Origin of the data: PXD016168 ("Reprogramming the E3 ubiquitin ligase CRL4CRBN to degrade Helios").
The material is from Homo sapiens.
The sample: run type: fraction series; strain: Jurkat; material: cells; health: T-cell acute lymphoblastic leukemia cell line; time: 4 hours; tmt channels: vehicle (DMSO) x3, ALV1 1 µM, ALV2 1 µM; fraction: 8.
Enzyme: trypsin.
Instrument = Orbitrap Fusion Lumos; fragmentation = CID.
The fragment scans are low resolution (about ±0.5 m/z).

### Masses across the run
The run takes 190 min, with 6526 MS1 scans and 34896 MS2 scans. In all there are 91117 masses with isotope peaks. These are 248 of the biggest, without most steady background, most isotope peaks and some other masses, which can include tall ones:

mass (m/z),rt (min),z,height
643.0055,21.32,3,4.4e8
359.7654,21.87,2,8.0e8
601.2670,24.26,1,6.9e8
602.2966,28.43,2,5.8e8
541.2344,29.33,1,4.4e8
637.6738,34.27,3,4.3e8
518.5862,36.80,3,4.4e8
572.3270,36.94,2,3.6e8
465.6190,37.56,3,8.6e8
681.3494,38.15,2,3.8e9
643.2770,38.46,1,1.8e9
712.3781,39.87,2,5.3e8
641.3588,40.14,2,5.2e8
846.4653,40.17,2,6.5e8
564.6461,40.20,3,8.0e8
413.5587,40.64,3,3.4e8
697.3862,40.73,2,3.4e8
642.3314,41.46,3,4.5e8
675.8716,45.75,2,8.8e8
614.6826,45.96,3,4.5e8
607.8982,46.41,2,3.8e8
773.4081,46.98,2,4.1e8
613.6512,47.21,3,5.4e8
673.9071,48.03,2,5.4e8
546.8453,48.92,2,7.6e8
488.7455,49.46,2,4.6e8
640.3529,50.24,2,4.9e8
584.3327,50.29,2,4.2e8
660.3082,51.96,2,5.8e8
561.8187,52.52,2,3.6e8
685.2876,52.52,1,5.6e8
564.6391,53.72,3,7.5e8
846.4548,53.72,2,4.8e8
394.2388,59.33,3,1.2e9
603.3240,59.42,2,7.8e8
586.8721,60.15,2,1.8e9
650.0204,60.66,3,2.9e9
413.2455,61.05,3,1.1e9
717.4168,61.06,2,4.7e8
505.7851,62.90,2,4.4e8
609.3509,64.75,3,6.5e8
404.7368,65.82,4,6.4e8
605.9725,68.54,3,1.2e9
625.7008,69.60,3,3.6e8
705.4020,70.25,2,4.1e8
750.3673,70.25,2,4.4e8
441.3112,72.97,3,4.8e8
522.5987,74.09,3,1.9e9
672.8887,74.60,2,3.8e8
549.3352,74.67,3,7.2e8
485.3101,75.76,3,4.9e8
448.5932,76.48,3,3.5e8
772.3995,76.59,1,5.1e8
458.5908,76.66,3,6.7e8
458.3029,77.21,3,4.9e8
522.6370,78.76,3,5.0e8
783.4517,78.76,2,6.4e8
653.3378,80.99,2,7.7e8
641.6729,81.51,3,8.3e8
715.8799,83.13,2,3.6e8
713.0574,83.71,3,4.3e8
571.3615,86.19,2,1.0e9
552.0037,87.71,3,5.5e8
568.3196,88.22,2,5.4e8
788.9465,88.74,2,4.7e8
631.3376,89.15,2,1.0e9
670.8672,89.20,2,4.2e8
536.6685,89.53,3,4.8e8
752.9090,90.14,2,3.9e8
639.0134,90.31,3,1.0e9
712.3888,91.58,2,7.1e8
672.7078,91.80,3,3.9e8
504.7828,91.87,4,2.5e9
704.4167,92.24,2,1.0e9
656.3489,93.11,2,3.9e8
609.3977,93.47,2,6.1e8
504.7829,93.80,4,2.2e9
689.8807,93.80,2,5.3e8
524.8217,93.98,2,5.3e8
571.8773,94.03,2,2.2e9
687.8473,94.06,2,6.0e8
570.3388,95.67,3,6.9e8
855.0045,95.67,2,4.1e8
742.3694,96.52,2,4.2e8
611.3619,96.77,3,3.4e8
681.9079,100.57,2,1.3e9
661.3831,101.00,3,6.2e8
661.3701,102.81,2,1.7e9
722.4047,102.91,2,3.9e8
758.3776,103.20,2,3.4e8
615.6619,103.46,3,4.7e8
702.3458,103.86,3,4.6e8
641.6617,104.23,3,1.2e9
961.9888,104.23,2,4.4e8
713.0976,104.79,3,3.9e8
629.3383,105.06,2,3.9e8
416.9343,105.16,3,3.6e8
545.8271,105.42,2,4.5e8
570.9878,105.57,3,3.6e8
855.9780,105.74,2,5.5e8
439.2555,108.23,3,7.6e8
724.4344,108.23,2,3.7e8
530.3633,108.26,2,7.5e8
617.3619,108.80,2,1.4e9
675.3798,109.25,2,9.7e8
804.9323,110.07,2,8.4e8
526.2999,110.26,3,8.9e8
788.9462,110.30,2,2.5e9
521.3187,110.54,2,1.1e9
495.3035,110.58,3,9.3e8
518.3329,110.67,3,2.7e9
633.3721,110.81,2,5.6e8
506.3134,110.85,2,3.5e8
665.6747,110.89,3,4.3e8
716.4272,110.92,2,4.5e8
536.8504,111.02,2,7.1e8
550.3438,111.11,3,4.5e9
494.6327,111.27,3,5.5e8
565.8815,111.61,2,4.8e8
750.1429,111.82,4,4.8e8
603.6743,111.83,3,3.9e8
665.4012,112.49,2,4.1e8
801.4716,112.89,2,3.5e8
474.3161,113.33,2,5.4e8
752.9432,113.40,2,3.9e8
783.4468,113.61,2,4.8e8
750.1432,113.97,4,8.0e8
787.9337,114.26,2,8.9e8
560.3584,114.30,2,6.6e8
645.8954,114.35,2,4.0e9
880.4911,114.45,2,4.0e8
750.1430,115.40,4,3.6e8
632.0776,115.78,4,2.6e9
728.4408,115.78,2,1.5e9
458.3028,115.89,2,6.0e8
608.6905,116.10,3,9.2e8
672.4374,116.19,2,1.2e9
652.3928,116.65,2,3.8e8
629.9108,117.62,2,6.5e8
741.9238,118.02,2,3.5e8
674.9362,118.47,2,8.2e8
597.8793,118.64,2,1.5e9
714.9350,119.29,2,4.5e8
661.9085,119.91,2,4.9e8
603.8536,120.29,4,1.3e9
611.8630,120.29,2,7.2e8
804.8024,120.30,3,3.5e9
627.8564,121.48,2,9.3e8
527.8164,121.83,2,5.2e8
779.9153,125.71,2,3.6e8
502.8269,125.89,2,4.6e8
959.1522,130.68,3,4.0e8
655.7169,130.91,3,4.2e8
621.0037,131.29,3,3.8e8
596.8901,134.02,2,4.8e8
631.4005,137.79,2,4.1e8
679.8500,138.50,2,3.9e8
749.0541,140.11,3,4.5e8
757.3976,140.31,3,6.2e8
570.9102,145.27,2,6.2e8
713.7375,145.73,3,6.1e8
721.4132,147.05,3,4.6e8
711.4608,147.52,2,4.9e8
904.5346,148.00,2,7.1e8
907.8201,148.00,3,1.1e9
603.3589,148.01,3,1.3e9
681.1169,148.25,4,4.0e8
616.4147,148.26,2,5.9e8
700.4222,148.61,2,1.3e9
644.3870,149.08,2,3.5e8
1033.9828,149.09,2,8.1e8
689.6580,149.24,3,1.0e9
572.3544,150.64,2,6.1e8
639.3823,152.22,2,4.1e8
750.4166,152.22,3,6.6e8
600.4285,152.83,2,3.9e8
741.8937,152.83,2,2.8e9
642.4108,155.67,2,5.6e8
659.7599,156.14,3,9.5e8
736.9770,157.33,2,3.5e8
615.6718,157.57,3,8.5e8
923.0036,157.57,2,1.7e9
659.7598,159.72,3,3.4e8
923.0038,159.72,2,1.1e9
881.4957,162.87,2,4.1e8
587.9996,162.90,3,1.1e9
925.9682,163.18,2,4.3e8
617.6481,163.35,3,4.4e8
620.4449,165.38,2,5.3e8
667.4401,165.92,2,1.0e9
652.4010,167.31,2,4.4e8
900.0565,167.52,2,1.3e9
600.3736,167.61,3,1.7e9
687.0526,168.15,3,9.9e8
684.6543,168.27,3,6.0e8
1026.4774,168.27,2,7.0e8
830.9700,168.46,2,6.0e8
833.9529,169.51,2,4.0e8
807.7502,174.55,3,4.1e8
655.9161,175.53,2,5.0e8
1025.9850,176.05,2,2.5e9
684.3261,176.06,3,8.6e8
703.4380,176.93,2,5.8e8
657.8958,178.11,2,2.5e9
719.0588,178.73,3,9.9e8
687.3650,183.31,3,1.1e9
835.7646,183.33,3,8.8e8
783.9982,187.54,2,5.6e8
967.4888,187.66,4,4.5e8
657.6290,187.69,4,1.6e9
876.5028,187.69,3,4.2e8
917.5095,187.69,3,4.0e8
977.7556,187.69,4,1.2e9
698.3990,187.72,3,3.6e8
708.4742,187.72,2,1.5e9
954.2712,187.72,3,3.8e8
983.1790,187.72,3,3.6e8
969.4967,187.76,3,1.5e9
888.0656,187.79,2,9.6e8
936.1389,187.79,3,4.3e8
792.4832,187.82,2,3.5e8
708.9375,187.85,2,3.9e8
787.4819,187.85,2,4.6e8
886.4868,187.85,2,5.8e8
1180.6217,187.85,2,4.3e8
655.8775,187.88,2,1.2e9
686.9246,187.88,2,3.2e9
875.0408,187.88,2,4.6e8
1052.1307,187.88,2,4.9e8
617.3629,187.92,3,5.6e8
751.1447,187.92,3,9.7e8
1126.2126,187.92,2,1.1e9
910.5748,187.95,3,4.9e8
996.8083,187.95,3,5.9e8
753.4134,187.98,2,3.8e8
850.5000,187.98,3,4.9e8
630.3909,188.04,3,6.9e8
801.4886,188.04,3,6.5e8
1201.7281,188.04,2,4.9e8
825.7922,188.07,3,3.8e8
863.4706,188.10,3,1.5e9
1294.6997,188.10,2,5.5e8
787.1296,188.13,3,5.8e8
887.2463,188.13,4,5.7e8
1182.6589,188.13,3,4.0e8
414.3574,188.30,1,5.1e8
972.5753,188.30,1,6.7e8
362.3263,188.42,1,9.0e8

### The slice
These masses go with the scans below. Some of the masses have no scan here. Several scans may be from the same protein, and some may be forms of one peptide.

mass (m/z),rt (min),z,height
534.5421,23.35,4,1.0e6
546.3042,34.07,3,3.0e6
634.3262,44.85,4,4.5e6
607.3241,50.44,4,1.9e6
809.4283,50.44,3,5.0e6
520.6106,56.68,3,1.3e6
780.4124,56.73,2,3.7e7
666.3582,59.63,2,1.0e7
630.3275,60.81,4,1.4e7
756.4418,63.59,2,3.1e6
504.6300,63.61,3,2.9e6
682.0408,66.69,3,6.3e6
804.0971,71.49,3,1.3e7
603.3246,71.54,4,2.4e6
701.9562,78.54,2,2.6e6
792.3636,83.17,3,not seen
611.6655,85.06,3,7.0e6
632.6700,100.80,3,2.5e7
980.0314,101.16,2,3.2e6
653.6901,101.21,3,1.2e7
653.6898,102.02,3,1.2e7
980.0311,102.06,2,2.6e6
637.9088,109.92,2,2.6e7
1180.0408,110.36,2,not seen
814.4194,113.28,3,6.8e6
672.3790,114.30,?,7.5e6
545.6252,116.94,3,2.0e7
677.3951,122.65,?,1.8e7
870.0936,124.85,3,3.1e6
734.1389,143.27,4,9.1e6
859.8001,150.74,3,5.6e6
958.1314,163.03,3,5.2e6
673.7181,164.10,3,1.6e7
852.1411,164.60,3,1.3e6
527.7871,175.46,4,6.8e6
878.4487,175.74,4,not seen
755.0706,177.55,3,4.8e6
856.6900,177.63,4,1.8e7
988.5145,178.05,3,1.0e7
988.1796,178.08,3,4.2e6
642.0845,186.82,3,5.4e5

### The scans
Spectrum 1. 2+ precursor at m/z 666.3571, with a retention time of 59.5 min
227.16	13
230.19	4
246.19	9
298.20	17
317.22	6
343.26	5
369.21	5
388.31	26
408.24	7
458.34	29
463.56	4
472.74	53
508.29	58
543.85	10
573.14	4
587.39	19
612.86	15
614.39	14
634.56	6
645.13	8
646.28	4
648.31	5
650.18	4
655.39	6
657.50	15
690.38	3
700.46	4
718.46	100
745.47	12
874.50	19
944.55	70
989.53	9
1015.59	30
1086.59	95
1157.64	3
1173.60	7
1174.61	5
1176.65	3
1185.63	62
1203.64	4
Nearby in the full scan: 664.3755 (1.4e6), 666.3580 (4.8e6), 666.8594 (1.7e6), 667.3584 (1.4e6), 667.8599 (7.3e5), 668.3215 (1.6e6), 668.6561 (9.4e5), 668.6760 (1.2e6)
Proposed peptides: unassigned

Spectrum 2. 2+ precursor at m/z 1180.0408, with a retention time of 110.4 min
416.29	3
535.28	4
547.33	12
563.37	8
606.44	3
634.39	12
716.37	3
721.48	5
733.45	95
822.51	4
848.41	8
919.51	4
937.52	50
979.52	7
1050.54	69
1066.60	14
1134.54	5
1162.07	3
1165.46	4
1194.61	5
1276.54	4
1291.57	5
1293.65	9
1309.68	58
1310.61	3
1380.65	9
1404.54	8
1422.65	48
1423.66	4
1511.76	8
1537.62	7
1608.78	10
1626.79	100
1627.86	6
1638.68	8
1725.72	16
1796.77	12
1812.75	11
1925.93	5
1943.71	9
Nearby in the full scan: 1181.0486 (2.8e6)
Proposed peptides:
  [TMT6plex]-VSFASTDEQDAMDGELVC[Carbamidomethyl]R 99%
Fragment ions: 416.29 b2, 535.28 a3, 547.33 y4, 563.37 b3, 606.44 a4, 634.39 b4, 716.37 y6-NH3, 721.48 b5, 733.45 y6, 822.51 b6, 848.41 y7, 919.51 b7-H2O, 937.52 b7, 979.52 y8, 1050.54 y9, 1066.60 b8, 1165.46 y10, 1194.61 b9, 1276.54 y11-NH3, 1291.57 b10-H2O, 1293.65 y11, 1309.68 b10, 1310.61 b10 isotope, 1380.65 b11, 1404.54 y12-H2O, 1422.65 y12, 1423.66 y12 isotope, 1511.76 b12, 1537.62 y13, 1608.78 b13-H2O, 1626.79 b13, 1627.86 b13 isotope, 1638.68 y14, 1725.72 y15, 1796.77 y16, 1812.75 b15, 1925.93 b16, 1943.71 y17

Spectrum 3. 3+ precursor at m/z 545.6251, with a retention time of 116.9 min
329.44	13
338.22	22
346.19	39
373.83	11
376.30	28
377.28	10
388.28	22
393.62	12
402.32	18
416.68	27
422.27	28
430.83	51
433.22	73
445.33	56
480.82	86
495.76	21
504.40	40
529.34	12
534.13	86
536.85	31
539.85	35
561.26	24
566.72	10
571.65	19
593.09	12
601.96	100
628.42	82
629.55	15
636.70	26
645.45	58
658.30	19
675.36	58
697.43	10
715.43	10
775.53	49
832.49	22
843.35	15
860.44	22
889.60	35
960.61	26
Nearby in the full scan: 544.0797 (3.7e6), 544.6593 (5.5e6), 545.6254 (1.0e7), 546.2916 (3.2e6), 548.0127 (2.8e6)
Proposed peptides:
  [TMT6plex]-IWVFGGANQSGNR 99%
Fragment ions: 338.22 y6++, 346.19 y3, 373.83 y7++, 402.32 y8++, 430.83 y9++, 433.22 y4, 445.33 b6++, 480.82 b7++, 504.40 y10++, 529.34 b2, 539.85 prec-H2O+++, 561.26 y5, 593.09 b9-H2O++, 601.96 b9++, 628.42 b3, 629.55 b3 isotope, 645.45 b10++, 658.30 y6-NH3, 675.36 y6, 775.53 b4, 832.49 b5, 860.44 y9, 889.60 b6, 960.61 b7

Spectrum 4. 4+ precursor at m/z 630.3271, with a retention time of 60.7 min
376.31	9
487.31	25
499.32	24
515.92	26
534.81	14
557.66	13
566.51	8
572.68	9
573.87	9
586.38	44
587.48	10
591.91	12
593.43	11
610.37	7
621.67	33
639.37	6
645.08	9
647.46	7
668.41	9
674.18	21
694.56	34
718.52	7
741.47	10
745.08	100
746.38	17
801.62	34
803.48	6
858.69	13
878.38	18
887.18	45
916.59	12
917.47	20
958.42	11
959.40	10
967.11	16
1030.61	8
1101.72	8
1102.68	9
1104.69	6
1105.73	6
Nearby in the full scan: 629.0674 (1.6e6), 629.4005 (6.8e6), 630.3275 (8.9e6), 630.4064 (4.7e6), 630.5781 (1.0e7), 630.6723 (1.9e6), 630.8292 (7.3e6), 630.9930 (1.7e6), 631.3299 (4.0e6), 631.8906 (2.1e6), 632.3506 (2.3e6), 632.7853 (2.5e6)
Proposed peptides:
  [TMT6plex]-QEVC[Carbamidomethyl]GNLTLQHHMLEPVQR 99%
Fragment ions: 487.31 b2, 499.32 y4, 515.92 b7++, 534.81 y13+++, 566.51 b8++, 572.68 y14+++, 586.38 b3, 587.48 b3 isotope, 591.91 y15+++, 593.43 b13+++, 610.37 y5-H2O, 645.08 y16+++, 674.18 b15+++, 694.56 y11++, 718.52 a4, 741.47 y6, 745.08 y12++, 746.38 b4, 801.62 y13++, 803.48 b5, 858.69 y14++, 887.18 y15++, 917.47 b6, 967.11 y16++, 1030.61 b7

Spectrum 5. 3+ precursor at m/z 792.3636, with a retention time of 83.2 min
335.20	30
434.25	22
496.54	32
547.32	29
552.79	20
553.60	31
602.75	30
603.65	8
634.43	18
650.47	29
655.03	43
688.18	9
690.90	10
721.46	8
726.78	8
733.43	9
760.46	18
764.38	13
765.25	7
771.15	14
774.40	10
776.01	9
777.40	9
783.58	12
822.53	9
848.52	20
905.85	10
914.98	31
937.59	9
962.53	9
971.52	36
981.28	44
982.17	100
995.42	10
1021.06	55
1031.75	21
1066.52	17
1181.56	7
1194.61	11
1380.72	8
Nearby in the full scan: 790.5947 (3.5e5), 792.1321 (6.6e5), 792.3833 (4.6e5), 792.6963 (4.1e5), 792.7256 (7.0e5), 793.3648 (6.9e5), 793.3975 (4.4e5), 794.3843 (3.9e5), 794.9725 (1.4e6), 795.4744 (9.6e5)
Relative to scan 2, the neutral mass is about 16.00 Da heavier. Recurring here: that scan's b5, b6, b7, b9, b11, y4, y6 and y7. Shifted by that mass: that scan's y8 to 995.42, y10 to 1181.56.
Proposed peptides:
  [TMT6plex]-VSFASTDEQDAM[Oxidation]DGELVC[Carbamidomethyl]R 99%
Fragment ions: 335.20 y2, 434.25 y3, 547.32 y4, 634.43 b4, 655.03 y11++ or b10++, 690.90 b11++, 721.46 b5, 733.43 y6, 764.38 b12++, 777.40 y13++, 822.53 b6, 848.52 y7, 905.85 b15-H2O++, 914.98 b15++, 937.59 b7, 962.53 b16-H2O++, 971.52 b16++, 995.42 y8, 1021.06 b17++, 1066.52 y9 or b8, 1181.56 y10, 1194.61 b9, 1380.72 b11

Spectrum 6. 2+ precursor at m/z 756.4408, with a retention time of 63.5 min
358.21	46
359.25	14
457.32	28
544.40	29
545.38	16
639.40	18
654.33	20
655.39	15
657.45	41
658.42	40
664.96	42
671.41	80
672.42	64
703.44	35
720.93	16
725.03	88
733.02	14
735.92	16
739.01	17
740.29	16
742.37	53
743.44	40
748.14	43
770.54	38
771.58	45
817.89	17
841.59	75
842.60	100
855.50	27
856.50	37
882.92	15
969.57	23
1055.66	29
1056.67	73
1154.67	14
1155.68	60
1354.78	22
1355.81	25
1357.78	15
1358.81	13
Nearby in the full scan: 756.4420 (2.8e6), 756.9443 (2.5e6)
Proposed peptides:
  [TMT6plex]-QVSLIAPPQSSR 99%
Fragment ions: 358.21 b1, 359.25 b1 isotope, 457.32 b2, 544.40 b3, 639.40 b4-H2O, 654.33 y6-NH3, 657.45 b4, 671.41 y6, 742.37 y7, 770.54 b5, 841.59 b6, 855.50 y8, 1055.66 y10, 1154.67 y11

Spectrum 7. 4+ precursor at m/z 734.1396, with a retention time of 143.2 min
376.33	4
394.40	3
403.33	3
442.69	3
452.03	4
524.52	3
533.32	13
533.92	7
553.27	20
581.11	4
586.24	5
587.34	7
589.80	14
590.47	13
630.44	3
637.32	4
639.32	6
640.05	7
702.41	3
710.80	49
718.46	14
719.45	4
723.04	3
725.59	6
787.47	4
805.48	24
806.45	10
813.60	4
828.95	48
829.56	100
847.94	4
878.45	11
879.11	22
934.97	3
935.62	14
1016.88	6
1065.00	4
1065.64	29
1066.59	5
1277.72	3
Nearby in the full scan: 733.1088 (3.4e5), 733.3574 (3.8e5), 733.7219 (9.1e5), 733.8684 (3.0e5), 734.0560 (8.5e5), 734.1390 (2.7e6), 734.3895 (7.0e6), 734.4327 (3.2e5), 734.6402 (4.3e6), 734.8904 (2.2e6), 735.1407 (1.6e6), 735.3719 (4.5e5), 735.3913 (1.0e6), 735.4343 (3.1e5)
Proposed peptides:
  [TMT6plex]-AQSAMSPYLVPDTQALC[Carbamidomethyl]HHLPVIR 90%
Fragment ions: 533.32 b8++, 553.27 y14+++, 586.24 y15+++, 587.34 b4, 589.80 b9++, 710.80 y18+++, 718.46 b5, 719.45 b5 isotope, 723.04 y12++, 805.48 b6, 806.45 b6 isotope, 828.95 y14++, 878.45 y15++, 934.97 y16++, 1016.88 y17++, 1065.00 y18++, 1065.64 b8, 1066.59 b8 isotope, 1277.72 b10

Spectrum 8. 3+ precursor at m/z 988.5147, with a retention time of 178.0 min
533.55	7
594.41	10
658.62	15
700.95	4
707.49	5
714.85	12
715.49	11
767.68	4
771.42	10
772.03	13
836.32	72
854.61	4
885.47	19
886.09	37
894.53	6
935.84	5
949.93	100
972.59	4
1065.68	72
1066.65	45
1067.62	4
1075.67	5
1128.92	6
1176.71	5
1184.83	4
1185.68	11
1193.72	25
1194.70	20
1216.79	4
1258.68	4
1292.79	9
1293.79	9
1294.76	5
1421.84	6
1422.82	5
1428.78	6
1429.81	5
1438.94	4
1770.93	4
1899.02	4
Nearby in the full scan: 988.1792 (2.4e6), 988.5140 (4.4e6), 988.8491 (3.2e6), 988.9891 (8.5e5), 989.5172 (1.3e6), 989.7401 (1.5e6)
Proposed peptides:
  [TMT6plex]-HEASLSSDSDGLLEVQPNFLSMK[TMT6plex] selected as M+1 95%
Fragment ions: 533.55 y7++, 594.41 y3, 658.62 b11++, 707.49 y4, 714.85 b12++, 771.42 b13++, 836.32 b14++, 885.47 b15++, 949.93 b16++, 1065.68 y7, 1066.65 y7 isotope, 1128.92 b19++, 1193.72 y8, 1194.70 y8 isotope, 1258.68 b10, 1292.79 y9, 1421.84 y10, 1422.82 y10 isotope, 1428.78 b12, 1429.81 b12 isotope

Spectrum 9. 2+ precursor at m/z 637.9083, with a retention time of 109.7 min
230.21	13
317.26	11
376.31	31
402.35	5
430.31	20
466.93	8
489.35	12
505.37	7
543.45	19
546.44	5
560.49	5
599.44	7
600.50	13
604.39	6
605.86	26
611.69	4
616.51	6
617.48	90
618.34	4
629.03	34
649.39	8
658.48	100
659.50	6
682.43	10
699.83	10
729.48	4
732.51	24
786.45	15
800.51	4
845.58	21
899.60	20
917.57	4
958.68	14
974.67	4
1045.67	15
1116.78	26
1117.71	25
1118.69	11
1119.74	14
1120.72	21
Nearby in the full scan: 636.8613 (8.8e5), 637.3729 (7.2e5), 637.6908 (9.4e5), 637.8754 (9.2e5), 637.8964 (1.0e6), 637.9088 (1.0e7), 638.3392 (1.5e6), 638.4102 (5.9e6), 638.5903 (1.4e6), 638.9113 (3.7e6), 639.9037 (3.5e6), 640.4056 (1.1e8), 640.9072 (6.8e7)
Proposed peptides:
  [TMT6plex]-SLLDQLK[TMT6plex] 99%
Fragment ions: 317.26 b1, 376.31 y1, 402.35 a2, 430.31 b2, 489.35 y2, 543.45 b3, 599.44 y3-H2O, 600.50 y3-NH3, 617.48 y3, 618.34 y3 isotope, 629.03 prec-H2O++, 658.48 b4, 659.50 b4 isotope, 732.51 y4, 786.45 b5, 845.58 y5, 899.60 b6, 958.68 y6

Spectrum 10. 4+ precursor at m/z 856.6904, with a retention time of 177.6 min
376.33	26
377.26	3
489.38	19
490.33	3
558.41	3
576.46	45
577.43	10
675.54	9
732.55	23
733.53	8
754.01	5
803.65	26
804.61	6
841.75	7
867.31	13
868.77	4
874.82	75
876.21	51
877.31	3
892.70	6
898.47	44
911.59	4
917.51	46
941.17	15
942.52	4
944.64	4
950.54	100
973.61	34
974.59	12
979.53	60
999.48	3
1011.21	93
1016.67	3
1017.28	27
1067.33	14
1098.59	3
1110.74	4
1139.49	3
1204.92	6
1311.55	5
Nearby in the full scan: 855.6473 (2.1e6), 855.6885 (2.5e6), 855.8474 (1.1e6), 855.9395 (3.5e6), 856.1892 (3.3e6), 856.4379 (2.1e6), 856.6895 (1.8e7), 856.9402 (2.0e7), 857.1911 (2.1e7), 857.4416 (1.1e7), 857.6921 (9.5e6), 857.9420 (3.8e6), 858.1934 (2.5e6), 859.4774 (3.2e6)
Proposed peptides:
  [TMT6plex]-C[Carbamidomethyl]HGWVLGEHGDSSVPVWSGMNVAGVSLK[TMT6plex] 90%
Fragment ions: 376.33 y1, 377.26 y1 isotope, 489.38 y2, 490.33 y2 isotope, 558.41 y3-H2O, 576.46 y3, 577.43 y3 isotope, 675.54 y4, 732.55 y5, 733.53 y5 isotope, 803.65 y6, 804.61 y6 isotope, 874.82 b22+++, 876.21 b14++, 898.47 b23+++, 917.51 b24+++, 950.54 b25+++, 979.53 b26+++, 1016.67 y8, 1017.28 b27+++, 1067.33 b17++, 1110.74 b18++

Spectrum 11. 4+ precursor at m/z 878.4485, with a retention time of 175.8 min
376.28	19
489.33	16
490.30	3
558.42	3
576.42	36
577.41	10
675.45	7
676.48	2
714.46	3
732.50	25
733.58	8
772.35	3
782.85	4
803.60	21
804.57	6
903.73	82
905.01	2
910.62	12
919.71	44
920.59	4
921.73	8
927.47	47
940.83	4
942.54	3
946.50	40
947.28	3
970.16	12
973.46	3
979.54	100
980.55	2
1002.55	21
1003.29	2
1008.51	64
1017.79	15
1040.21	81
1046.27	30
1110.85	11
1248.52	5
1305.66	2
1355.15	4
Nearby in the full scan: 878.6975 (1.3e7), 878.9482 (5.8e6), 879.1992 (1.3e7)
Relative to scan 10, this peptide measures about 87.03 Da heavier. The peaks in common include that scan's y1, y2, y3, y4, y5 and y6. Shifted by that mass, divided by the ion's charge: scan 10's b14++ to 919.71 (b15++ here), b17++ to 1110.85 (b18++ here), b22+++ to 903.73 (b23+++ here), b23+++ to 927.47 (b24+++ here), b24+++ to 946.50 (b25+++ here).
Proposed peptides:
  [TMT6plex]-SC[Carbamidomethyl]HGWVLGEHGDSSVPVWSGMNVAGVSLK[TMT6plex] 90%
Fragment ions: 376.28 y1, 489.33 y2, 490.30 y2 isotope, 558.42 y3-H2O, 576.42 y3, 577.41 y3 isotope, 675.45 y4, 676.48 y4 isotope, 714.46 y5-H2O, 732.50 y5, 733.58 y5 isotope, 782.85 b12++, 803.60 y6, 804.57 y6 isotope, 903.73 b23+++, 910.62 b15-H2O++, 919.71 b15++, 927.47 b24+++, 946.50 b25+++, 979.54 b26+++, 1002.55 b27-H2O+++ or b27-NH3+++, 1008.51 b27+++ or b17-H2O++, 1017.79 b17++, 1046.27 b28+++, 1110.85 b18++

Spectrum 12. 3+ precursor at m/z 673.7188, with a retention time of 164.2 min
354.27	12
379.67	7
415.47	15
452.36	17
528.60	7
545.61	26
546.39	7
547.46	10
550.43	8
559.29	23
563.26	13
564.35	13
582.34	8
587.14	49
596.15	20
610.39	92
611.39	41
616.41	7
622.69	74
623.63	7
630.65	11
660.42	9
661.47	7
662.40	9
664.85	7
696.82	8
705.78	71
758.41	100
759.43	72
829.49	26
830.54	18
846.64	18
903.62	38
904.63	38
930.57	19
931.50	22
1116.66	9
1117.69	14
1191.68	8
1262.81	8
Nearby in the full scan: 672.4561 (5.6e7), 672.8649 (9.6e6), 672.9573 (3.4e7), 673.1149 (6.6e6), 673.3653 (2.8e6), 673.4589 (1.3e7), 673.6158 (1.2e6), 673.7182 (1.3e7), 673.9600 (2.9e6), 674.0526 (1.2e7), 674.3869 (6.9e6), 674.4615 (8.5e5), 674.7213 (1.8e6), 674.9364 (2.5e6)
Proposed peptides:
  [TMT6plex]-VPLAPPVWTAPTFTHR 90%
Fragment ions: 354.27 b5++, 379.67 y6++, 415.47 y7++, 452.36 b7++, 545.61 b8++, 587.14 b9-H2O++, 596.15 b9++, 610.39 b4, 611.39 b4 isotope, 622.69 b10-H2O++, 705.78 y12++, 758.41 y6, 829.49 y7, 903.62 b7, 930.57 y8, 1116.66 y9

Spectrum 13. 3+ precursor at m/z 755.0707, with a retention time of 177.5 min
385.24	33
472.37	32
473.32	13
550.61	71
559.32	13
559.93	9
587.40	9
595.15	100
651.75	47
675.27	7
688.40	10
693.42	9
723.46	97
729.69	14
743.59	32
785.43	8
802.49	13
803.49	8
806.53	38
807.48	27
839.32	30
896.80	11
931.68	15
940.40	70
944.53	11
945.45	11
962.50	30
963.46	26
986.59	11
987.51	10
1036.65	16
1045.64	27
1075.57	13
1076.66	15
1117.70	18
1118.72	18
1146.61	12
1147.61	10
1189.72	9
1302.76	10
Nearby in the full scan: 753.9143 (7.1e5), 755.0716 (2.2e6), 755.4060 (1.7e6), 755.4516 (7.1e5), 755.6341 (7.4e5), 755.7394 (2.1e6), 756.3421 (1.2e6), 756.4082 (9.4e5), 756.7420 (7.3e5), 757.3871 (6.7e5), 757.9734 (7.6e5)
Proposed peptides:
  [TMT6plex]-SYVNLPTIALC[Carbamidomethyl]NTDSPLR 99%
Fragment ions: 385.24 y3, 472.37 y4, 473.32 y4 isotope, 587.40 y5, 595.15 b9++, 651.75 b10++, 675.27 b4-H2O, 688.40 y6, 693.42 b4, 729.69 y13++, 785.43 y7-NH3, 802.49 y7, 803.49 y7 isotope, 806.53 b5, 839.32 b13++, 896.80 b14++, 940.40 b15++, 944.53 y8-H2O, 962.50 y8, 986.59 b7-H2O, 1075.57 y9, 1117.70 b8, 1146.61 y10, 1147.61 y10 isotope

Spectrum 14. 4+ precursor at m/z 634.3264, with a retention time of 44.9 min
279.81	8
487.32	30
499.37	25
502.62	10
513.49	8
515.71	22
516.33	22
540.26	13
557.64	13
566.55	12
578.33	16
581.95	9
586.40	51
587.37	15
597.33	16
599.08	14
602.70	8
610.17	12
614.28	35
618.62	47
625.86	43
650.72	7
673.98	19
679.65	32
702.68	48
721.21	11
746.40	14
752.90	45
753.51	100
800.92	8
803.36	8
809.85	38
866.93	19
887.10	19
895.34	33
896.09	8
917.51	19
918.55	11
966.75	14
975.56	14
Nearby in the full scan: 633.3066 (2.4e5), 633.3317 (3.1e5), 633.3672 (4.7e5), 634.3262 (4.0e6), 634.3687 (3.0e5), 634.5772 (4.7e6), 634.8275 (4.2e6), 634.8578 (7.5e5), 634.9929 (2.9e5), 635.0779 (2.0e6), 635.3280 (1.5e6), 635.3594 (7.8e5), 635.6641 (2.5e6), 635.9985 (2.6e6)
Relative to scan 4, the neutral mass is about 16.00 Da heavier. Recurring here: scan 4's b2, b3, b4, b5, b6 and y4. Shifted by that mass, divided by the ion's charge: that scan's b15+++ to 679.65, y11++ to 702.68, y12++ to 752.90, y13++ to 809.85, y13+++ to 540.26.
Proposed peptides:
  [TMT6plex]-QEVC[Carbamidomethyl]GNLTLQHHM[Oxidation]LEPVQR 99%
Fragment ions: 487.32 b2, 499.37 y4, 502.62 y12+++, 513.49 y8++, 540.26 y13+++, 578.33 y14+++, 581.95 y9++, 586.40 b3, 587.37 b3 isotope, 597.33 y15+++, 650.72 y16+++, 679.65 b15+++, 702.68 y11++, 746.40 b4, 752.90 y12++, 803.36 b5, 809.85 y13++, 866.93 y14++, 895.34 y15++, 917.51 b6, 918.55 b6 isotope

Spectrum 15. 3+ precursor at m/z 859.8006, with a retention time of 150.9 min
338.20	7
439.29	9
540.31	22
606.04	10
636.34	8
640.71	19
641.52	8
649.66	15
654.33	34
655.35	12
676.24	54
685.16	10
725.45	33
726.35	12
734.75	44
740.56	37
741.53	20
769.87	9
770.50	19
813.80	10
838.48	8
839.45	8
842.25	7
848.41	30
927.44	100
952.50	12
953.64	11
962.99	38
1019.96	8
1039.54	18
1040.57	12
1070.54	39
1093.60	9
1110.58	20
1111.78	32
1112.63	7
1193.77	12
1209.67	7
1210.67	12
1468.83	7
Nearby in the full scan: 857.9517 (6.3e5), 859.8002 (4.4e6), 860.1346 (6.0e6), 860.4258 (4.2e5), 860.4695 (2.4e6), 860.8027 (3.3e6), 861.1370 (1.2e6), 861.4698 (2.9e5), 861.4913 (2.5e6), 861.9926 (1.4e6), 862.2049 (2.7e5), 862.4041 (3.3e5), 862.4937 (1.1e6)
Proposed peptides:
  [TMT6plex]-VLAGAVIGDGQSAVASNIANTTYR 99%
Fragment ions: 338.20 y2, 439.29 y3, 540.31 y4, 606.04 b11++, 636.34 y5-H2O, 640.71 y12++ or b12-H2O++, 649.66 b12++, 654.33 y5, 655.35 y5 isotope, 685.16 b13++, 725.45 y6, 726.35 y6 isotope, 734.75 b14++, 740.56 b6, 741.53 b6 isotope, 769.87 b15++, 813.80 b16++, 838.48 y7, 927.44 b18++, 952.50 y8, 962.99 b19++, 1019.96 b20++, 1039.54 y9, 1040.57 y9 isotope, 1070.54 b21++, 1093.60 y10-NH3, 1110.58 y10, 1111.78 b22-H2O++, 1209.67 y11, 1210.67 b11

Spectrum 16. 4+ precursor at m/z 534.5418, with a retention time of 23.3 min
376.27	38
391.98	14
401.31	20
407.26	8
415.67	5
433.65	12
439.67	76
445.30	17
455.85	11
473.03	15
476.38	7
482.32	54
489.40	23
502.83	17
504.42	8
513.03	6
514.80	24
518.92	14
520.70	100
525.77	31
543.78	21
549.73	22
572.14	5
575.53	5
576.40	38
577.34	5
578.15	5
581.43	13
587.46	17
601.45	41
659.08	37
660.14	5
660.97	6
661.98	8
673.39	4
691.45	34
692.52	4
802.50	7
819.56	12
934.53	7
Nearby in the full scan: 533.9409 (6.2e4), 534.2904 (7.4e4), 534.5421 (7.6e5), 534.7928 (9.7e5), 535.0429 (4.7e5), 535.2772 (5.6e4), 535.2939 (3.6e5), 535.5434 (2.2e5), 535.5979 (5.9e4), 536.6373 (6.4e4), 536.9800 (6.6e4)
Proposed peptides:
  [TMT6plex]-RPMQAPPGHDQDSLK[TMT6plex] 99%
Fragment ions: 376.27 y1, 401.31 b9+++ or y5-H2O++, 407.26 b5++, 439.67 b10+++, 455.85 b6++, 482.32 b11+++, 489.40 y2, 504.42 b7++, 520.70 b12+++, 549.73 b13+++, 576.40 y3, 577.34 y3 isotope, 587.46 b14+++, 601.45 b9++, 659.08 b10++, 661.98 y10++, 673.39 y4-H2O, 691.45 y4, 692.52 y4 isotope, 802.50 y5-NH3, 819.56 y5, 934.53 y6

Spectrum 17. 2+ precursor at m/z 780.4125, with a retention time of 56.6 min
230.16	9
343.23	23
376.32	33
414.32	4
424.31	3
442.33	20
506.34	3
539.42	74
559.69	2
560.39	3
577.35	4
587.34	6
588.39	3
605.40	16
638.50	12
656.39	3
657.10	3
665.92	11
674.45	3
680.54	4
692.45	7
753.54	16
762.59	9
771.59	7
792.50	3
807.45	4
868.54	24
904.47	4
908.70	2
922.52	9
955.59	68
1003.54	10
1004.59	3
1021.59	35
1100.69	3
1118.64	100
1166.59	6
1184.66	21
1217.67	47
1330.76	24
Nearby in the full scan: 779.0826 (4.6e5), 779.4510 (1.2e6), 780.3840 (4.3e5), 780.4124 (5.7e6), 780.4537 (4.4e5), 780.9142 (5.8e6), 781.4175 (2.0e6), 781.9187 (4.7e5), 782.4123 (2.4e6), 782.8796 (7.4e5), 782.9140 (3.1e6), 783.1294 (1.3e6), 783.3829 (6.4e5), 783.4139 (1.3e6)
Proposed peptides:
  TQIVYSDDVYK[TMT6plex] 99%
Fragment ions: 230.16 b2, 343.23 b3, 376.32 y1, 414.32 a4, 424.31 b4-H2O, 442.33 b4, 539.42 y2, 577.35 a5, 587.34 b5-H2O, 605.40 b5, 638.50 y3, 657.10 y9-H2O++, 665.92 y9++, 674.45 b6-H2O, 692.45 b6, 753.54 y4, 771.59 prec-H2O++, 807.45 b7, 868.54 y5, 904.47 b8-H2O, 922.52 b8, 955.59 y6, 1003.54 b9-H2O, 1021.59 b9, 1100.69 y7-H2O, 1118.64 y7, 1166.59 b10-H2O, 1184.66 b10, 1217.67 y8, 1330.76 y9

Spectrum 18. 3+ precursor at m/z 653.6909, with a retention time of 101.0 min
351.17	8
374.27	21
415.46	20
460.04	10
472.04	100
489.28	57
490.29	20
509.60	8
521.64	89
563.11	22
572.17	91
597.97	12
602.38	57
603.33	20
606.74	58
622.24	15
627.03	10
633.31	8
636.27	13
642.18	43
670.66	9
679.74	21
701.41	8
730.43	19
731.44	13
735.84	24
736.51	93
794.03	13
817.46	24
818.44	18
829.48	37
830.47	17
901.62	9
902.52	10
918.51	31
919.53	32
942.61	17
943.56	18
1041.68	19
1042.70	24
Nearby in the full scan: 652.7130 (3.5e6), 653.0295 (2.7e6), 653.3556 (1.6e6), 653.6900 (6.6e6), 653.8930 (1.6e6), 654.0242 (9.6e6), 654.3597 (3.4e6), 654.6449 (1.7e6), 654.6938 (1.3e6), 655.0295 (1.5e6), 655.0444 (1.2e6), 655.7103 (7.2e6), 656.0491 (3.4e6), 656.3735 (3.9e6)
Proposed peptides:
  [TMT6plex]-PM[Oxidation]NIQLVTSQIDAQR 99%
Fragment ions: 351.17 b4++, 374.27 y3, 415.46 b5++, 460.04 y8++, 489.28 y4, 490.29 y4 isotope, 509.60 y9++, 521.64 b7++, 563.11 b8-H2O++, 572.17 b8++, 602.38 y5, 603.33 y5 isotope, 679.74 b10++, 701.41 b4, 730.43 y6, 735.84 b11++, 817.46 y7, 829.48 b5, 830.47 b5 isotope, 918.51 y8, 942.61 b6, 1041.68 b7

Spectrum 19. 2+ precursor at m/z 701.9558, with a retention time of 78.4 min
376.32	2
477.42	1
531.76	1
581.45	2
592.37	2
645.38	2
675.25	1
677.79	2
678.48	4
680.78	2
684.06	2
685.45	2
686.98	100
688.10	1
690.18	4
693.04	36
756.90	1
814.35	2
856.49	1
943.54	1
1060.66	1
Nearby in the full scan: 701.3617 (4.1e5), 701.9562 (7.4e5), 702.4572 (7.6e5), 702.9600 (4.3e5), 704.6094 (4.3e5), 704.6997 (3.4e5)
Proposed peptides:
  [TMT6plex]-LGSTVGLVAK[TMT6plex] 60%
  none of these 40%
Fragment ions: 376.32 y1, 693.04 prec-H2O++

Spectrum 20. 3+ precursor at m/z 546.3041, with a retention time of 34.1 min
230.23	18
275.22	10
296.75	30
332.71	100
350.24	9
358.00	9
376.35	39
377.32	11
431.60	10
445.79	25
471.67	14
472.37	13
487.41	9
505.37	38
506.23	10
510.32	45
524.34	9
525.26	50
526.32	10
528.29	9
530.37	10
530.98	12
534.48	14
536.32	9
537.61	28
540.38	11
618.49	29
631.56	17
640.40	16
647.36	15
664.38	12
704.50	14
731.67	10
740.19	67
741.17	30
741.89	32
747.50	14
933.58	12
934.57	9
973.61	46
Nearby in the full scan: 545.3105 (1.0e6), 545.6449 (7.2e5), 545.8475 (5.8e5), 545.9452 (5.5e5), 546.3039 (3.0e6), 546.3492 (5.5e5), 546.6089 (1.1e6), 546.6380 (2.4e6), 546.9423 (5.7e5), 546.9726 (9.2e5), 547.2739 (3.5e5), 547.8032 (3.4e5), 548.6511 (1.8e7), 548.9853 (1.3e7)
Proposed peptides:
  [TMT6plex]-YRDPEEIEK[TMT6plex] 99%
Fragment ions: 275.22 b2++, 332.71 b3++, 376.35 y1, 377.32 y1 isotope, 445.79 b5++, 487.41 y6++ or y2-H2O, 505.37 y2, 506.23 y2 isotope, 510.32 b6++, 540.38 prec-H2O+++, 618.49 y3, 631.56 b8++, 647.36 b3-NH3, 664.38 b3, 747.50 y4, 973.61 y6

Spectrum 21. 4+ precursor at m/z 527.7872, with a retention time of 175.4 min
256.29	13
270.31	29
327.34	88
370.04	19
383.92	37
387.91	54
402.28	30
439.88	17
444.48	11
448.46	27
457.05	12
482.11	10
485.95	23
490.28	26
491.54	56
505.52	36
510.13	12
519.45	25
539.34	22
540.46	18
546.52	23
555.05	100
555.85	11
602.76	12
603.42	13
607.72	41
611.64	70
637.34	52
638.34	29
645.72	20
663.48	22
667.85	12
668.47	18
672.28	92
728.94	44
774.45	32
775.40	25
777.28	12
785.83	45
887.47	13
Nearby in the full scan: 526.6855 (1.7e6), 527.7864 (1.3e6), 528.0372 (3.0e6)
Proposed peptides:
  [TMT6plex]-TAHNLENVLIHFWER 99%
Fragment ions: 270.31 b3++, 327.34 b4++, 383.92 b5++, 387.91 y5++, 402.28 b2, 444.48 y6++, 448.46 b6++ or y10+++, 490.28 y3, 491.54 b11+++, 505.52 b7++, 539.34 b3, 555.05 b8++, 607.72 y9++, 611.64 b9++, 637.34 y4, 667.85 b10++, 672.28 y10++, 774.45 y5, 785.83 y12++, 887.47 y6

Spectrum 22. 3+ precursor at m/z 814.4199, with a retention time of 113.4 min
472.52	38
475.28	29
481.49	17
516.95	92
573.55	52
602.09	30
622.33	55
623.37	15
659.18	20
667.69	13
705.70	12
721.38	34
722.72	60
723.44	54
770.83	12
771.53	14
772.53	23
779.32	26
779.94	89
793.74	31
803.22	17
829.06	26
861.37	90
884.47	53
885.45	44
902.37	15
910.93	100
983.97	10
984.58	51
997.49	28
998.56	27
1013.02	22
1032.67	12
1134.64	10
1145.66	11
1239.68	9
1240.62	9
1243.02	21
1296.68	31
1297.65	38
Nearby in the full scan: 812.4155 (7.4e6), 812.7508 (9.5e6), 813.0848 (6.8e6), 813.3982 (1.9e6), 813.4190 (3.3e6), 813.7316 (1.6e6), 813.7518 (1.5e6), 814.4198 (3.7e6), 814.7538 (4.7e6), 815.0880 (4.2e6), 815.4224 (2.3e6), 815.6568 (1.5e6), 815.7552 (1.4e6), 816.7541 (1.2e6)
Proposed peptides:
  [TMT6plex]-TFHTSSAAIGNQLYVFGGGER 99%
Fragment ions: 475.28 y5, 481.49 b7++, 516.95 b8++, 573.55 b9++, 602.09 b10++, 622.33 y6, 623.37 y6 isotope, 659.18 b11++, 705.70 y13++, 721.38 y7, 722.72 b12++, 779.32 b13++, 861.37 b14++, 884.47 y8, 910.93 b15++, 983.97 b16++, 997.49 y9, 1013.02 b17++, 1145.66 b9, 1239.68 y11, 1296.68 y12

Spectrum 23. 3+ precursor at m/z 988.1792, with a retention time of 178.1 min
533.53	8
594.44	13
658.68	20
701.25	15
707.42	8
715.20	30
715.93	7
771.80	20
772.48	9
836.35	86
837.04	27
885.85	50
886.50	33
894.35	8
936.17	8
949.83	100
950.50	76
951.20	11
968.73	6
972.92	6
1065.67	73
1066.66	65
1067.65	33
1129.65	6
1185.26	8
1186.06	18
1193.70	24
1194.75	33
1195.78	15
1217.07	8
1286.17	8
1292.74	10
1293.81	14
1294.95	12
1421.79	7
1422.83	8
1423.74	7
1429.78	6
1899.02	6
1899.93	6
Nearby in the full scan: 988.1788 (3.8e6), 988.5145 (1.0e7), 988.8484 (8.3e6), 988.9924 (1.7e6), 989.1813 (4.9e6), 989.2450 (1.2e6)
Proposed peptides:
  [TMT6plex]-HEASLSSDSDGLLEVQPNFLSMK[TMT6plex] 90%
Fragment ions: 533.53 y7++, 594.44 y3, 658.68 b11++, 707.42 y4, 715.20 b12++, 771.80 b13++, 836.35 b14++, 885.85 b15++, 949.83 b16++, 950.50 y6-H2O, 968.73 y6, 1065.67 y7, 1185.26 b20++, 1193.70 y8, 1292.74 y9, 1421.79 y10

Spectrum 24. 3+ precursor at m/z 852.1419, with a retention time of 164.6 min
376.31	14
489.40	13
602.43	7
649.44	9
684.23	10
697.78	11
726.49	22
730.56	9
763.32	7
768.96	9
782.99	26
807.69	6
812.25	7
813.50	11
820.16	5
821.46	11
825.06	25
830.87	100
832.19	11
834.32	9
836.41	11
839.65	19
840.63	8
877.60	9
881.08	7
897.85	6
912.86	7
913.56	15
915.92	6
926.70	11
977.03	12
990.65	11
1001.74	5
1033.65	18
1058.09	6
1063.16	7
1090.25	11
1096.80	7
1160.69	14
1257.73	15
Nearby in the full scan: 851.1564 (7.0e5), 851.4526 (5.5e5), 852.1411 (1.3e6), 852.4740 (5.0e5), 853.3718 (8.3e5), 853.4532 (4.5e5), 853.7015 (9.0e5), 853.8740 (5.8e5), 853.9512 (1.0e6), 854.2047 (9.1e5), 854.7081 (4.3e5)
Proposed peptides:
  [TMT6plex]-NLNLNDESQHGLLM[Oxidation]QLLK[TMT6plex] 99%
Fragment ions: 376.31 y1, 489.40 y2, 602.43 y3, 649.44 y9++, 697.78 b10++, 726.49 b11++, 730.56 y4, 782.99 b12++, 821.46 y12++, 830.87 b13-H2O++ or b13-NH3++, 839.65 b13++, 877.60 y5, 912.86 b14++, 913.56 b6, 977.03 b15++, 990.65 y6, 1033.65 b16++, 1090.25 b17++, 1160.69 y8, 1257.73 b9

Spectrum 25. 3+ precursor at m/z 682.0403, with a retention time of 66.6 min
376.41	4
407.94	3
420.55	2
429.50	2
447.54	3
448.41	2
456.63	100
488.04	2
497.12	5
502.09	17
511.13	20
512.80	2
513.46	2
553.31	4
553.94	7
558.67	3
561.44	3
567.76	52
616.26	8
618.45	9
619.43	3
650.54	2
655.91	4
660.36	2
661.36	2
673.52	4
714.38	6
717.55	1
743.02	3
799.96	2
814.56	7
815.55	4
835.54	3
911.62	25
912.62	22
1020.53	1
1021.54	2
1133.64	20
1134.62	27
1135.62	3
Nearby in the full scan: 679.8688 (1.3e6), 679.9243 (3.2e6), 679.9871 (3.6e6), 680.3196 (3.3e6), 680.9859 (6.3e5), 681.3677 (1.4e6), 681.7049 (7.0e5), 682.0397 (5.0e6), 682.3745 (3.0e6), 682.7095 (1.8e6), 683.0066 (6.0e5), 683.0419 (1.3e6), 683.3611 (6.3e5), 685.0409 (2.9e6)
Proposed peptides:
  [TMT6plex]-VGHSC[Carbamidomethyl]SYLPPVGNAK[TMT6plex] 99%
Fragment ions: 376.41 y1, 407.94 y6++, 456.63 y7++, 502.09 b7-H2O++, 511.13 b7++, 561.44 y3, 567.76 b8++, 618.45 y4, 619.43 y4 isotope, 717.55 y5, 814.56 y6, 815.55 y6 isotope, 911.62 y7, 1020.53 b7, 1133.64 b8

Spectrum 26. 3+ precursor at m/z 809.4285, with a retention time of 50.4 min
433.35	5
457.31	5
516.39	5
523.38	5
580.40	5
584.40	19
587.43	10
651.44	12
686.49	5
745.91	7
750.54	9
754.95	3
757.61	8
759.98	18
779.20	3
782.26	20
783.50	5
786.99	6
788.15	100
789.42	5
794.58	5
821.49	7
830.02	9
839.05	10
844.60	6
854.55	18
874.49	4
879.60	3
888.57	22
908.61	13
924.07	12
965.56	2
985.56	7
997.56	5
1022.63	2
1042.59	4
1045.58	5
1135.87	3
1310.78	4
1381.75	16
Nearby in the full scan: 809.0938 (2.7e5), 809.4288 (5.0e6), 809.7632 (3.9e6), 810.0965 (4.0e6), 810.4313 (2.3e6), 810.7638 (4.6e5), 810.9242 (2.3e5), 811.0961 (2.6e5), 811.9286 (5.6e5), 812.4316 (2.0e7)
Proposed peptides:
  [TMT6plex]-LNPTGAAPAGC[Carbamidomethyl]AAHSAVAM[Oxidation]GK[TMT6plex] 99%
Fragment ions: 433.35 y2, 457.31 b2, 523.38 y8++, 580.40 y3, 651.44 y4, 750.54 y5, 759.98 b14++, 786.99 y14++, 794.58 b15-H2O++, 821.49 y6, 830.02 b16-H2O++, 839.05 b16++, 854.55 b7, 879.60 b17-H2O++, 888.57 b17++, 908.61 y7, 924.07 b18++, 985.56 y19++, 997.56 b19++, 1022.63 b9, 1042.59 y20++, 1045.58 y8, 1310.78 b12, 1381.75 b13

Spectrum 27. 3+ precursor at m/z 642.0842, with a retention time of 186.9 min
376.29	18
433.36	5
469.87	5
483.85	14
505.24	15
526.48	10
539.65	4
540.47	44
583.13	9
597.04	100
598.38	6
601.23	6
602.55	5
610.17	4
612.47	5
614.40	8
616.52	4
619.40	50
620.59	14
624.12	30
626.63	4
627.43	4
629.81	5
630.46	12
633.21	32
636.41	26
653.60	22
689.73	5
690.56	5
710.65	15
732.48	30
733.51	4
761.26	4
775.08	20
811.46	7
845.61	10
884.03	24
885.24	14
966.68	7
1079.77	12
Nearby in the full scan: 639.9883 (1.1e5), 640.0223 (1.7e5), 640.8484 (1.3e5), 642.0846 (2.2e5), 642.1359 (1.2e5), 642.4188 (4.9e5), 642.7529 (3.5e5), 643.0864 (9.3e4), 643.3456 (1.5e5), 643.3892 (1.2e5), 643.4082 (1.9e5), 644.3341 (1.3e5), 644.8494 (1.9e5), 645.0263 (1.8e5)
Proposed peptides:
  [TMT6plex]-SRPLLGLILLNEK[TMT6plex] 99%
Fragment ions: 376.29 y1, 483.85 b7++, 505.24 y2, 540.47 b8++, 597.04 b9++, 612.47 y9-H2O++, 619.40 y3, 620.59 y3 isotope, 636.41 prec-H2O+++, 653.60 b10++, 710.65 b11++, 732.48 y4, 733.51 y4 isotope, 775.08 b12++, 845.61 y5, 966.68 b7, 1079.77 b8

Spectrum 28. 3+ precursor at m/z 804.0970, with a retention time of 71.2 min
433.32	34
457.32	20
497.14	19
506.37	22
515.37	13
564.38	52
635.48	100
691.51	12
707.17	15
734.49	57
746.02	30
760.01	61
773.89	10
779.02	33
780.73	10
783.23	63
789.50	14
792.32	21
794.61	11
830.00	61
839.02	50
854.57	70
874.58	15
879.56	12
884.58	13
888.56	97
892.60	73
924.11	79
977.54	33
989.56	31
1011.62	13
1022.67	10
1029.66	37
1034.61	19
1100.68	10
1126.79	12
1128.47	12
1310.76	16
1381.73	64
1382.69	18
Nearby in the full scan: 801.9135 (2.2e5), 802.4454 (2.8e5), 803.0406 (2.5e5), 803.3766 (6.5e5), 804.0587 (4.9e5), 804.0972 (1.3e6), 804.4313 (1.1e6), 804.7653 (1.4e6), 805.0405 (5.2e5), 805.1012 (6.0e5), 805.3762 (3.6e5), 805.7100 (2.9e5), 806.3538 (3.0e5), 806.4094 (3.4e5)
Against scan 26, the neutral mass is about 15.99 Da lighter. Recurring here: scan 26's b9, b12, b13, b14++, b16++, b17++, b18++ and y2. Shifted by that mass, divided by the ion's charge: scan 26's b19++ to 989.56, y3 to 564.38, y4 to 635.48, y5 to 734.49, y7 to 892.60.
Proposed peptides:
  [TMT6plex]-LNPTGAAPAGC[Carbamidomethyl]AAHSAVAMGK[TMT6plex] 99%
Fragment ions: 433.32 y2, 457.32 b2, 515.37 y8++, 564.38 y3, 635.48 y4, 691.51 b13++, 734.49 y5, 760.01 b14++, 779.02 y14++, 794.61 b15-H2O++, 830.00 b16-H2O++, 839.02 b16++, 854.57 b7, 874.58 y7-H2O, 879.56 b17-H2O++, 888.56 b17++, 892.60 y7, 924.11 b18++, 977.54 y19++, 989.56 b19++, 1011.62 y8-H2O, 1022.67 b9, 1029.66 y8, 1034.61 y20++, 1100.68 y9, 1310.76 b12, 1381.73 b13, 1382.69 b13 isotope

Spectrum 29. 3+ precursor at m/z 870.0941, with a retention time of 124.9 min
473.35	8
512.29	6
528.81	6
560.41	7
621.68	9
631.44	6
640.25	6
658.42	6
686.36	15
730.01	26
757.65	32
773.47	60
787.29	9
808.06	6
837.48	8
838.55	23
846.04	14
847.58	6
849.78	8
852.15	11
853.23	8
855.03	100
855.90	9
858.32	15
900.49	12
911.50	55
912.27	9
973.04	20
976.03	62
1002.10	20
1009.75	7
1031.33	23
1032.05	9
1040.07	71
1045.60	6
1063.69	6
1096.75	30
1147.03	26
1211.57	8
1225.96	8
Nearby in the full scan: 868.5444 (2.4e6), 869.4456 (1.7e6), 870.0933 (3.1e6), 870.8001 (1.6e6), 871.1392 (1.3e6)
Proposed peptides:
  VSETLQEIYSSEWDGHEELK[TMT6plex] 99%
Fragment ions: 512.29 b5-H2O, 528.81 y7++, 640.25 b6-H2O, 658.42 b6, 686.36 y9++, 730.01 y10++, 773.47 y11++, 787.29 b7, 808.06 y18+++, 846.04 y12-H2O++, 855.03 y12++, 900.49 b8, 911.50 y13++, 976.03 y14++, 1040.07 y15++, 1045.60 b9-H2O, 1063.69 b9, 1096.75 y16++, 1147.03 y17++, 1211.57 y18++

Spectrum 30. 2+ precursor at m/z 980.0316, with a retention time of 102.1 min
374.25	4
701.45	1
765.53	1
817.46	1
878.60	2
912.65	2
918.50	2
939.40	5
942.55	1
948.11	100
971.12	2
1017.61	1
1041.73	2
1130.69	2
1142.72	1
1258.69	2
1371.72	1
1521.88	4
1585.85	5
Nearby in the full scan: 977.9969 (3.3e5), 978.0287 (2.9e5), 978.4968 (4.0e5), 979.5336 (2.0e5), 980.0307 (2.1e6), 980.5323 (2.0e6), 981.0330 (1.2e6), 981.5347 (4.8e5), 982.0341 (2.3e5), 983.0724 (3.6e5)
Same neutral mass as scan 18, at another charge. The peaks in common include scan 18's b4, b6, b7, y3, y7 and y8.
Proposed peptides:
  [TMT6plex]-PM[Oxidation]NIQLVTSQIDAQR 90%
Fragment ions: 374.25 y3, 701.45 b4, 817.46 y7, 918.50 y8, 942.55 b6, 1017.61 y9, 1041.73 b7, 1130.69 y10, 1142.72 b8, 1258.69 y11, 1585.85 b12

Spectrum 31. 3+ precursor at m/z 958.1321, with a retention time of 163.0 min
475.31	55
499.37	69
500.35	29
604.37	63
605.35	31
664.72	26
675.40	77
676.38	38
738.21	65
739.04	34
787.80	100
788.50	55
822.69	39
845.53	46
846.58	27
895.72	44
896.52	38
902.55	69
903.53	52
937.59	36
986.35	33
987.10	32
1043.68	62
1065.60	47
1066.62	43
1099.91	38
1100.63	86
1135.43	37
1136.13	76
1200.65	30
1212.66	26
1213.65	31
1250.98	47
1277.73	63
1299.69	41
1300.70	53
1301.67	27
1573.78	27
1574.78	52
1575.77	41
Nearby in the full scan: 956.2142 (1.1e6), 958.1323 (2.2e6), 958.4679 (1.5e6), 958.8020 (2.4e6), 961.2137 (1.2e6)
Proposed peptides:
  [TMT6plex]-TPAPAEGQC[Carbamidomethyl]ADFVSFYGGLAETAQR 90%
Fragment ions: 475.31 y4, 499.37 b3, 500.35 b3 isotope, 604.37 y5, 605.35 y5 isotope, 664.72 b11++, 675.40 y6, 676.38 y6 isotope, 738.21 b12++, 787.80 b13++, 788.50 y7, 845.53 y8, 846.58 y8 isotope, 895.72 b15-H2O++, 902.55 y9, 986.35 b16++, 1065.60 y10, 1099.91 b19++, 1135.43 b20++, 1212.66 y11 or b10, 1299.69 y12, 1573.78 b13

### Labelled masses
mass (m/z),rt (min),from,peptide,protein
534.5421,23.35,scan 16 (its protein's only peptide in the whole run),[TMT6plex]-RPMQAPPGHDQDSLK[TMT6plex],GOPC (rests on one peptide)
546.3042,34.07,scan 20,[TMT6plex]-YRDPEEIEK[TMT6plex],RPSA (or a close relative)
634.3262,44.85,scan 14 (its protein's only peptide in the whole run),[TMT6plex]-QEVC[Carbamidomethyl]GNLTLQHHM[Oxidation]LEPVQR,FGD3 (rests on one peptide)
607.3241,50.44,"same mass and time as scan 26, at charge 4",[TMT6plex]-LNPTGAAPAGC[Carbamidomethyl]AAHSAVAM[Oxidation]GK[TMT6plex],RABEPK
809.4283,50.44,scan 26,[TMT6plex]-LNPTGAAPAGC[Carbamidomethyl]AAHSAVAM[Oxidation]GK[TMT6plex],RABEPK
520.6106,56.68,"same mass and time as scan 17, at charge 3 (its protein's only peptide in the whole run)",TQIVYSDDVYK[TMT6plex],NELFE (rests on one peptide)
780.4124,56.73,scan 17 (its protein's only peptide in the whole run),TQIVYSDDVYK[TMT6plex],NELFE (rests on one peptide)
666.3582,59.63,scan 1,no label,-
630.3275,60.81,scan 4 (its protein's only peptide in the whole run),[TMT6plex]-QEVC[Carbamidomethyl]GNLTLQHHMLEPVQR,FGD3 (rests on one peptide)
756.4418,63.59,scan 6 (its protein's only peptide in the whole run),[TMT6plex]-QVSLIAPPQSSR,ZFP64 (or a close relative) (rests on one peptide)
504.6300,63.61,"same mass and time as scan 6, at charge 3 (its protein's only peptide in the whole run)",[TMT6plex]-QVSLIAPPQSSR,ZFP64 (or a close relative) (rests on one peptide)
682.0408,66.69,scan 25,[TMT6plex]-VGHSC[Carbamidomethyl]SYLPPVGNAK[TMT6plex],RABEPK
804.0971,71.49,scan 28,[TMT6plex]-LNPTGAAPAGC[Carbamidomethyl]AAHSAVAMGK[TMT6plex],RABEPK
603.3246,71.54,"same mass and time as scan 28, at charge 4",[TMT6plex]-LNPTGAAPAGC[Carbamidomethyl]AAHSAVAMGK[TMT6plex],RABEPK
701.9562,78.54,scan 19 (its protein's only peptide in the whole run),[TMT6plex]-LGSTVGLVAK[TMT6plex] (uncertain),"ASH1L, if the peptide is right (rests on one peptide)"
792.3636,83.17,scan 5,[TMT6plex]-VSFASTDEQDAM[Oxidation]DGELVC[Carbamidomethyl]R,XPO7
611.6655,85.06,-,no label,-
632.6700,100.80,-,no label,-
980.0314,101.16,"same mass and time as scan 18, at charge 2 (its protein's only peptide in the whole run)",[TMT6plex]-PM[Oxidation]NIQLVTSQIDAQR,ALYREF (rests on one peptide)
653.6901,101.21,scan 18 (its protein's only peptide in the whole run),[TMT6plex]-PM[Oxidation]NIQLVTSQIDAQR,ALYREF (rests on one peptide)
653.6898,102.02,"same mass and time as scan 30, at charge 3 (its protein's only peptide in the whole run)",[TMT6plex]-PM[Oxidation]NIQLVTSQIDAQR,ALYREF (rests on one peptide)
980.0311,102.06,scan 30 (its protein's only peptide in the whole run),[TMT6plex]-PM[Oxidation]NIQLVTSQIDAQR,ALYREF (rests on one peptide)
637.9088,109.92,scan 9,[TMT6plex]-SLLDQLK[TMT6plex],NAA25
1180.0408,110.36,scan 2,[TMT6plex]-VSFASTDEQDAMDGELVC[Carbamidomethyl]R,XPO7
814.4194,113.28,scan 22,[TMT6plex]-TFHTSSAAIGNQLYVFGGGER,RABEPK
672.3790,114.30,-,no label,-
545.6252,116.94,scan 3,[TMT6plex]-IWVFGGANQSGNR,RABEPK
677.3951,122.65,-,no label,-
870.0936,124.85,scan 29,VSETLQEIYSSEWDGHEELK[TMT6plex],BIN2
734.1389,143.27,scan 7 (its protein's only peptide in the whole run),[TMT6plex]-AQSAMSPYLVPDTQALC[Carbamidomethyl]HHLPVIR,SMG5 (rests on one peptide)
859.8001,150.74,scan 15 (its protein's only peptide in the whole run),[TMT6plex]-VLAGAVIGDGQSAVASNIANTTYR,AMBRA1 (rests on one peptide)
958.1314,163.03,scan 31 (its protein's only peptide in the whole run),[TMT6plex]-TPAPAEGQC[Carbamidomethyl]ADFVSFYGGLAETAQR,MLYCD (rests on one peptide)
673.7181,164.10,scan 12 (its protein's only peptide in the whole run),[TMT6plex]-VPLAPPVWTAPTFTHR,TAF1C (or a close relative) (rests on one peptide)
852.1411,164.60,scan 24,[TMT6plex]-NLNLNDESQHGLLM[Oxidation]QLLK[TMT6plex],XPO7
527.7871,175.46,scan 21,[TMT6plex]-TAHNLENVLIHFWER,LTN1
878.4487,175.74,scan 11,[TMT6plex]-SC[Carbamidomethyl]HGWVLGEHGDSSVPVWSGMNVAGVSLK[TMT6plex],LDHA
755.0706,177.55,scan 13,[TMT6plex]-SYVNLPTIALC[Carbamidomethyl]NTDSPLR,RPSA (or a close relative)
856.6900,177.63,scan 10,[TMT6plex]-C[Carbamidomethyl]HGWVLGEHGDSSVPVWSGMNVAGVSLK[TMT6plex],LDHA
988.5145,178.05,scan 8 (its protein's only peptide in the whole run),[TMT6plex]-HEASLSSDSDGLLEVQPNFLSMK[TMT6plex] selected as M+1,FOCAD (rests on one peptide)
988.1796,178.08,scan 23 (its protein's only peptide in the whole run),[TMT6plex]-HEASLSSDSDGLLEVQPNFLSMK[TMT6plex],FOCAD (rests on one peptide)
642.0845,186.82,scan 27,[TMT6plex]-SRPLLGLILLNEK[TMT6plex],XPO7 (or a close relative)

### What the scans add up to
- Scans 2, 5, 24 and 27: 3 peptides of Exportin-7 (XPO7, Q9UIA9). These scans cover residues 204-221, 508-526 and 1002-1014 of its 1087 residues. 1 of the peptides could also come from a close relative.
- Scans 3, 22, 25, 26 and 28: 4 peptides of Rab9 effector protein with kelch motifs (RABEPK, Q7Z6M1). These scans cover residues 32-46, 101-113, 140-160 and 233-253 of its 372 residues.
- Scans 10 and 11: 2 peptides of L-lactate dehydrogenase A chain (LDHA, P00338). These scans cover residues 184-212 of its 332 residues.
- Scans 13 and 20: 2 peptides of Small ribosomal subunit protein uS2 (RPSA, P08865). These scans cover residues 138-155 and 204-212 of its 295 residues. Each could also come from a close relative.